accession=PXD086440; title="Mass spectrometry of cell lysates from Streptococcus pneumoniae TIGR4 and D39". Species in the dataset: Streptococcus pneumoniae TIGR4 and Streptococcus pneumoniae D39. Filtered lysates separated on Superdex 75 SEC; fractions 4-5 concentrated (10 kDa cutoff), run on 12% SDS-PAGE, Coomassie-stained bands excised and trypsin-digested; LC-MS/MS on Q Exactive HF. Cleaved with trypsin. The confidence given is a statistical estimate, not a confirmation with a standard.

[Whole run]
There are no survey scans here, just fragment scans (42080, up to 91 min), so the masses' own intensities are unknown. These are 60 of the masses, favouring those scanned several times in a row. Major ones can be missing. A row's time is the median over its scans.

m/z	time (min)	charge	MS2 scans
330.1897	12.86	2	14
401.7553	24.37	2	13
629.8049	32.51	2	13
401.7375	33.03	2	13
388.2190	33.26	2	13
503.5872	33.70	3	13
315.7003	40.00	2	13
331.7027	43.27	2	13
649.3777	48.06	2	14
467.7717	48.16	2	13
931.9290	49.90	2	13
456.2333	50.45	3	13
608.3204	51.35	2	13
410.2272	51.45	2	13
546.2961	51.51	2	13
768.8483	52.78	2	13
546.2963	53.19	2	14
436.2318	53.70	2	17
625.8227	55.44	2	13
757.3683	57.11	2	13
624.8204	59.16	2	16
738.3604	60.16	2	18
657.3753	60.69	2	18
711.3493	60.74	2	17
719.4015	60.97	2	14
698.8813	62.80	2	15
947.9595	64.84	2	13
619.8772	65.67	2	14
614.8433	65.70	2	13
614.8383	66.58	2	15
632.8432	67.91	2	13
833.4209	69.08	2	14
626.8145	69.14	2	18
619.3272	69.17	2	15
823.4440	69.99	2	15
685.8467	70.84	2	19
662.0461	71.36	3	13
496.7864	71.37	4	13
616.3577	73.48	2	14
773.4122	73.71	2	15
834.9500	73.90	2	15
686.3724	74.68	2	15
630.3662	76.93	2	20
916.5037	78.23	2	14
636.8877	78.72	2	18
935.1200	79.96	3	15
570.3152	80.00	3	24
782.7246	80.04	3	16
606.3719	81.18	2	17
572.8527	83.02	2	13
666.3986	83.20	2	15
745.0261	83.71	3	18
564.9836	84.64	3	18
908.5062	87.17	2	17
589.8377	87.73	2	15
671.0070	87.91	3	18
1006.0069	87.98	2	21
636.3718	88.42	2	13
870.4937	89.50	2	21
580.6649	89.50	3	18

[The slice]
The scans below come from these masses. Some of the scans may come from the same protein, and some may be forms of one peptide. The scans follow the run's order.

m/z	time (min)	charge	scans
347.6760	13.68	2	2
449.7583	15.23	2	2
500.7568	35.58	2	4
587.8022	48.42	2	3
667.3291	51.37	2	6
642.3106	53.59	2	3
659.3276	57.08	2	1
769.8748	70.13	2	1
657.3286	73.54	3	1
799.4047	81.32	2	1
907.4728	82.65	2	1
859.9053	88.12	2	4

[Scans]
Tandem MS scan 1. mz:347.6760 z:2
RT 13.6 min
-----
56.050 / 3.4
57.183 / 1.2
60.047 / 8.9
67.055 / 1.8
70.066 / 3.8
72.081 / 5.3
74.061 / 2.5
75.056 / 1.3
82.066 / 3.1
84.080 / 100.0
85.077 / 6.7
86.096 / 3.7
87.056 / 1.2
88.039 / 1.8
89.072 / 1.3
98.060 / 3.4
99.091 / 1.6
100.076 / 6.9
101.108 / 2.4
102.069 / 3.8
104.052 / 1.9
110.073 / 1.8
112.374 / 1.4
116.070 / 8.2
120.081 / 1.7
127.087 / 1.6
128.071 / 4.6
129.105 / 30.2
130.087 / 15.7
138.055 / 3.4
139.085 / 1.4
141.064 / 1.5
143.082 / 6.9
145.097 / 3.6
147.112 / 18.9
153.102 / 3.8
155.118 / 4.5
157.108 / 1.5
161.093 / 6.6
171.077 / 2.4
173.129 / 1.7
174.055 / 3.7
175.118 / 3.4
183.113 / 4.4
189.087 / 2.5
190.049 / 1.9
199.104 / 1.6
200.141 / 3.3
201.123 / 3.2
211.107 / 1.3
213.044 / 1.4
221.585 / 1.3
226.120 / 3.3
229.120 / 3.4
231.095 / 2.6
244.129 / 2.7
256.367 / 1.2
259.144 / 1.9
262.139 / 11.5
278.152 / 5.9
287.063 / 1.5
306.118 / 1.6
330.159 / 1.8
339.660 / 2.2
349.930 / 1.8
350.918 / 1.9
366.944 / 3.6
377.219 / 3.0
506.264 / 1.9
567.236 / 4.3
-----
Fragment annotation: no assignments
Candidates: no reliable match

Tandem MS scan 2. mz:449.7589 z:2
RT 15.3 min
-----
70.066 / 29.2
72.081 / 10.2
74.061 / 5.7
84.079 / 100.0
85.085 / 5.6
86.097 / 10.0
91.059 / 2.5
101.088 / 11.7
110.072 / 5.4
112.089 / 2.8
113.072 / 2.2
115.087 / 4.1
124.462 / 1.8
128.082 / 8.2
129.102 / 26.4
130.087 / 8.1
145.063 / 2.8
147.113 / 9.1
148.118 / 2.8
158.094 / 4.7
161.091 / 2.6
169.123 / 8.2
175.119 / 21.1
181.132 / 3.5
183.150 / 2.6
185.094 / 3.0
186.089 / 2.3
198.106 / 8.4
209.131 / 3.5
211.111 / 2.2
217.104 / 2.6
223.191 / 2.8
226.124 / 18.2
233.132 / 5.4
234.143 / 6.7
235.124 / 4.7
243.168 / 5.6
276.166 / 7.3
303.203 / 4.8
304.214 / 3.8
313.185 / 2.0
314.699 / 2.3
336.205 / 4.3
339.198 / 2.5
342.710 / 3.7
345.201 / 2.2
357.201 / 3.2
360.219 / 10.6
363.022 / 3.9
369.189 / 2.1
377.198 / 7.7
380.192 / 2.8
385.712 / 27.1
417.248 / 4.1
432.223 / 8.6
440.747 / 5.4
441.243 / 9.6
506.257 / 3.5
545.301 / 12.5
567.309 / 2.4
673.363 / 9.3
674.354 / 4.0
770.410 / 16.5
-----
Fragment annotation: 175.119 y1+, 432.223 y3+, 545.301 y4+, 673.363 y5+, 770.410 y6+, 385.712 y6++, 158.094 y1-NH3+, 377.198 y6-NH3++, 209.131 b2-NH3+, 336.205 b3-H2O+, 440.747 prec-H2O++, 441.243 prec-NH3++, 70.066 immonium P, 84.079 immonium K-NH3, 86.097 immonium L/I, 112.089 immonium R-NH3
Candidates: {"KPQIQER": "99%"}
From: GTP cyclohydrolase 1 (folE, Q04MF9)

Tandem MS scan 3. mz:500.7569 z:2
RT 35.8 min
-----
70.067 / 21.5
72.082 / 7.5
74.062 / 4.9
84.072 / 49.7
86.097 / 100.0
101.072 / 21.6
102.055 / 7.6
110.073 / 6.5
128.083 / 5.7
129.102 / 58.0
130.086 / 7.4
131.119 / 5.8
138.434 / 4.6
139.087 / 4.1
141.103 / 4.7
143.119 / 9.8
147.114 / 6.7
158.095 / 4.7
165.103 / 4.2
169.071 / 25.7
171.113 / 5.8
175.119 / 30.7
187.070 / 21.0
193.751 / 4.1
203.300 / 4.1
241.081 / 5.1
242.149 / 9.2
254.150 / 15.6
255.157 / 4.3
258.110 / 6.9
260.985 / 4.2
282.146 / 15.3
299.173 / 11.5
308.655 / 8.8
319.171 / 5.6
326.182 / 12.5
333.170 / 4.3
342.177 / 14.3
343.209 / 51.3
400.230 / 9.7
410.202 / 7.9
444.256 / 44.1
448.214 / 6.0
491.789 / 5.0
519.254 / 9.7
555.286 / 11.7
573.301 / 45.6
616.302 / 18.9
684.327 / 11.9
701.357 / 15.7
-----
Fragment annotation: 175.119 y1+, 343.209 y3+, 444.256 y4+, 573.301 y5+, 701.357 y6+, 187.070 b2+, 158.095 y1-NH3+, 326.182 y3-NH3+, 555.286 y5-H2O+, 684.327 y6-NH3+, 342.177 y6-H2O++, 282.146 b3-H2O+, 410.202 b4-H2O+, 102.055 a1+, 143.119 int. GL-CO, 171.113 int. GL, 242.149 int. LQ, 258.110 int. QE, 299.173 int. GLQ, 86.097 immonium L/I, 101.072 immonium Q
Candidates: {"EGLQETPAR": "99%"}
From: GTP cyclohydrolase 1 (folE, Q04MF9)

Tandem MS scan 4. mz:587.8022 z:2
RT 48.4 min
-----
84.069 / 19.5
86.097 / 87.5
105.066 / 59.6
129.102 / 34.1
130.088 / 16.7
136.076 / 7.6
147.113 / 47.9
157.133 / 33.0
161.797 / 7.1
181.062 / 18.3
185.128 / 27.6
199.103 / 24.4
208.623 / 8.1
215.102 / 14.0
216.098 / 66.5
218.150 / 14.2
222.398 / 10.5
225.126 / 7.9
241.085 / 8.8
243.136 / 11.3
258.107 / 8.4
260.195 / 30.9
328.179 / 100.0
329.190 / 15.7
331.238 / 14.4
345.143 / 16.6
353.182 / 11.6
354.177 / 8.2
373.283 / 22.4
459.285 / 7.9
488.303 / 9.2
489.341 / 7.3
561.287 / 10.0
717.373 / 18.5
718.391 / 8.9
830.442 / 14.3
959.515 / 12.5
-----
Fragment annotation: 147.113 y1+, 218.150 y2+, 331.238 y3+, 459.285 y4+, 717.373 y6+, 959.515 y8+, 216.098 b2+, 345.143 b3+, 129.102 y1-H2O+, 130.088 y1-NH3+, 86.097 immonium L/I
Candidates: {"SQELEEQLAK": "99%"}
From: Serine/alanine-adding enzyme MurM (murM/fibA, A0A0H2ZLA6)

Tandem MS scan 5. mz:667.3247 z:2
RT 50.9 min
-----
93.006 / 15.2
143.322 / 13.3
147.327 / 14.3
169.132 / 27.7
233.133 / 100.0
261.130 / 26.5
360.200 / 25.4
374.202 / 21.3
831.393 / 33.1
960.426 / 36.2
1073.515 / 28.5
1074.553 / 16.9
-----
Fragment annotation: 360.200 y3+, 831.393 y8+, 960.426 y9+, 1073.515 y10+, 261.130 b2+, 233.133 a2+
Candidates: {"M[Oxidation]IIEAVGEDANR": "90%"}
From: GTP cyclohydrolase 1 (folE, Q04MF9)

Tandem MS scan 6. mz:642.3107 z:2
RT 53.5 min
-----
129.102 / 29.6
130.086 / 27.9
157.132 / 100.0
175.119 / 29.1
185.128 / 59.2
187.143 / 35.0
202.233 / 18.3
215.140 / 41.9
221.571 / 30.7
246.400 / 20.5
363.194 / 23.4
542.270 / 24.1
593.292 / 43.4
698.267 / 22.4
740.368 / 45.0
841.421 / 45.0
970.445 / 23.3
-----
Fragment annotation: 175.119 y1+, 363.194 y3+, 593.292 y5+, 740.368 y6+, 841.421 y7+, 970.445 y8+, 185.128 b2+, 157.132 a2+
Candidates: {"ALEETFTESTR": "99%"}
From: Serine/alanine-adding enzyme MurM (murM/fibA, A0A0H2ZLA6)

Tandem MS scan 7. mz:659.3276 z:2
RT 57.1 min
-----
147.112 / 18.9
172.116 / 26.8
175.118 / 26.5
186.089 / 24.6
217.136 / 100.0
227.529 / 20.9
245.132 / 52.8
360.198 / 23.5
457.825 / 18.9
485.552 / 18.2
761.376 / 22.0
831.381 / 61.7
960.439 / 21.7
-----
Against scan 5, the neutral mass is about 15.99 Da lighter. Shared peaks include that scan's y3+ and y9+. Shifted by that mass: that scan's b2+ to 245.132.
Fragment annotation: 175.118 y1+, 360.198 y3+, 960.439 y9+, 245.132 b2+, 217.136 a2+
Candidates: {"MIIEAVGEDANR": "90%"}
From: GTP cyclohydrolase 1 (folE, Q04MF9)

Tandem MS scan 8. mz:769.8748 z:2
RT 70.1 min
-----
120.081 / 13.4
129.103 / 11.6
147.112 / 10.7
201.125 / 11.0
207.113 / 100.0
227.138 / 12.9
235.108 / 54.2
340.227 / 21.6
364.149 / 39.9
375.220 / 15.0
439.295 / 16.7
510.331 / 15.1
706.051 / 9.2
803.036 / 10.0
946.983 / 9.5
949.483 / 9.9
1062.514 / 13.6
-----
Fragment annotation: 147.112 y1+, 375.220 y3+, 1062.514 y9+, 235.108 b2+, 364.149 b3+, 129.103 y1-H2O+, 207.113 a2+, 120.081 immonium F
Candidates: {"SFEIIDDNMVVEK": "90%"}
From: GTP cyclohydrolase 1 (folE, Q04MF9)

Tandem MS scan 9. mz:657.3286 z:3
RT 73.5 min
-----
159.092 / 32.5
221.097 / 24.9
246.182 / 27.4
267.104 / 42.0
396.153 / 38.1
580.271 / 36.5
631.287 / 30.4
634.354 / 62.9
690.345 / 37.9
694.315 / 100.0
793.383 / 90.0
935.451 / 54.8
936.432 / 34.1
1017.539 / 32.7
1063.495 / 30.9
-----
Fragment annotation: 246.182 y2+, 690.345 y5+, 935.451 y8+, 1063.495 y9+, 267.104 b2+, 396.153 b3+, 580.271 b5+, 694.315 b6+, 793.383 b7+, 159.092 immonium W
Candidates: {"EHELANVLQSSAWEEVK picked at isotope +1": "98%"}
From: Serine/alanine-adding enzyme MurM (murM/fibA, A0A0H2ZLA6)

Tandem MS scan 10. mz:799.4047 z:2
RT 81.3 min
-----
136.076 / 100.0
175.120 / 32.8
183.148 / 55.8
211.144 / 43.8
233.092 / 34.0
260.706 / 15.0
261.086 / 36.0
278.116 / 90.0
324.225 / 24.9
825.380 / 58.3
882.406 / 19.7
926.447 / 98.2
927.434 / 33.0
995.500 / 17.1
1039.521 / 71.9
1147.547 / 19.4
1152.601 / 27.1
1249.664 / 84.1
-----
Fragment annotation: 175.120 y1+, 825.380 y6+, 926.447 y7+, 1039.521 y8+, 1152.601 y9+, 1249.664 y10+, 278.116 b2+, 261.086 b2-NH3+, 211.144 int. PI, 136.076 immonium Y
Candidates: {"YNAPILTWYETAR": "99%"}
From: Serine/alanine-adding enzyme MurM (murM/fibA, A0A0H2ZLA6)

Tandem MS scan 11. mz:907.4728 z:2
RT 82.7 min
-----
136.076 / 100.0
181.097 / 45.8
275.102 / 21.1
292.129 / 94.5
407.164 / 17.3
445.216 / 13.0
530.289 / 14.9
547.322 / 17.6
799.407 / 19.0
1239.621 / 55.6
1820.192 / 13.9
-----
Fragment annotation: 799.407 y6+, 1239.621 y10+, 292.129 b2+, 275.102 b2-NH3+, 445.216 b4-NH3+, 136.076 immonium Y
Candidates: {"YQIGIPTLEYDQFVK": "60%"}
From: Serine/alanine-adding enzyme MurM (murM/fibA, A0A0H2ZLA6), if the peptide is right

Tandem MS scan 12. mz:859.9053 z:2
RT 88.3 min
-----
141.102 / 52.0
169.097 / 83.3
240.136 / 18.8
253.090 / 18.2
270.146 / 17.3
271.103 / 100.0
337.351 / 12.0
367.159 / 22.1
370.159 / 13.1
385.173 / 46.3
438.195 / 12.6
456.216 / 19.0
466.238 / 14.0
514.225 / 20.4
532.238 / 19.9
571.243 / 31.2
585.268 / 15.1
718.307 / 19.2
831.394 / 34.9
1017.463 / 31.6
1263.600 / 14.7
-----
Fragment annotation: 271.103 y2+, 514.225 y5+, 571.243 y6+, 718.307 y7+, 831.394 y8+, 1017.463 y10+, 1263.600 y12+, 169.097 b2+, 240.136 b3+, 456.216 b5+, 253.090 y2-H2O+, 438.195 b5-H2O+, 585.268 b6-H2O+, 141.102 a2+, 270.146 int. PAT, 385.173 int. PATD, 532.238 int. PATDF
Candidates: {"APATDFVADLFGGSVHD": "99%"}
From: ABC-type quaternary amine transporter (proV, A0A0H2URQ9)

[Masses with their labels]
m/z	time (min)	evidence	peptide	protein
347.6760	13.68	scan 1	unknown	-
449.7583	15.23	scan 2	KPQIQER	folE
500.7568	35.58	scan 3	EGLQETPAR	folE
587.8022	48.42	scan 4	SQELEEQLAK	murM/fibA
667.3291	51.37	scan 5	M[Oxidation]IIEAVGEDANR	folE
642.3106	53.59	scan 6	ALEETFTESTR	murM/fibA
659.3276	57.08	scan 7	MIIEAVGEDANR	folE
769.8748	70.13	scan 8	SFEIIDDNMVVEK	folE
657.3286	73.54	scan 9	EHELANVLQSSAWEEVK picked at isotope +1	murM/fibA
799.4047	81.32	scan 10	YNAPILTWYETAR	murM/fibA
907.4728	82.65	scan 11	YQIGIPTLEYDQFVK (uncertain)	murM/fibA, if the peptide is right
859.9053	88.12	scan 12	APATDFVADLFGGSVHD	proV

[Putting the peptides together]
- Scans 2, 3, 5, 7 and 8: 4 peptides of GTP cyclohydrolase 1 (folE, Q04MF9). These scans cover residues 12-32, 55-67 and 112-118 of its 184 residues.
- Scans 4, 6, 9 and 10: 4 peptides of Serine/alanine-adding enzyme MurM (murM/fibA, A0A0H2ZLA6). These scans cover residues 19-35, 244-253, 256-266 and 326-338 of its 406 residues. Scan 11 may belong here too.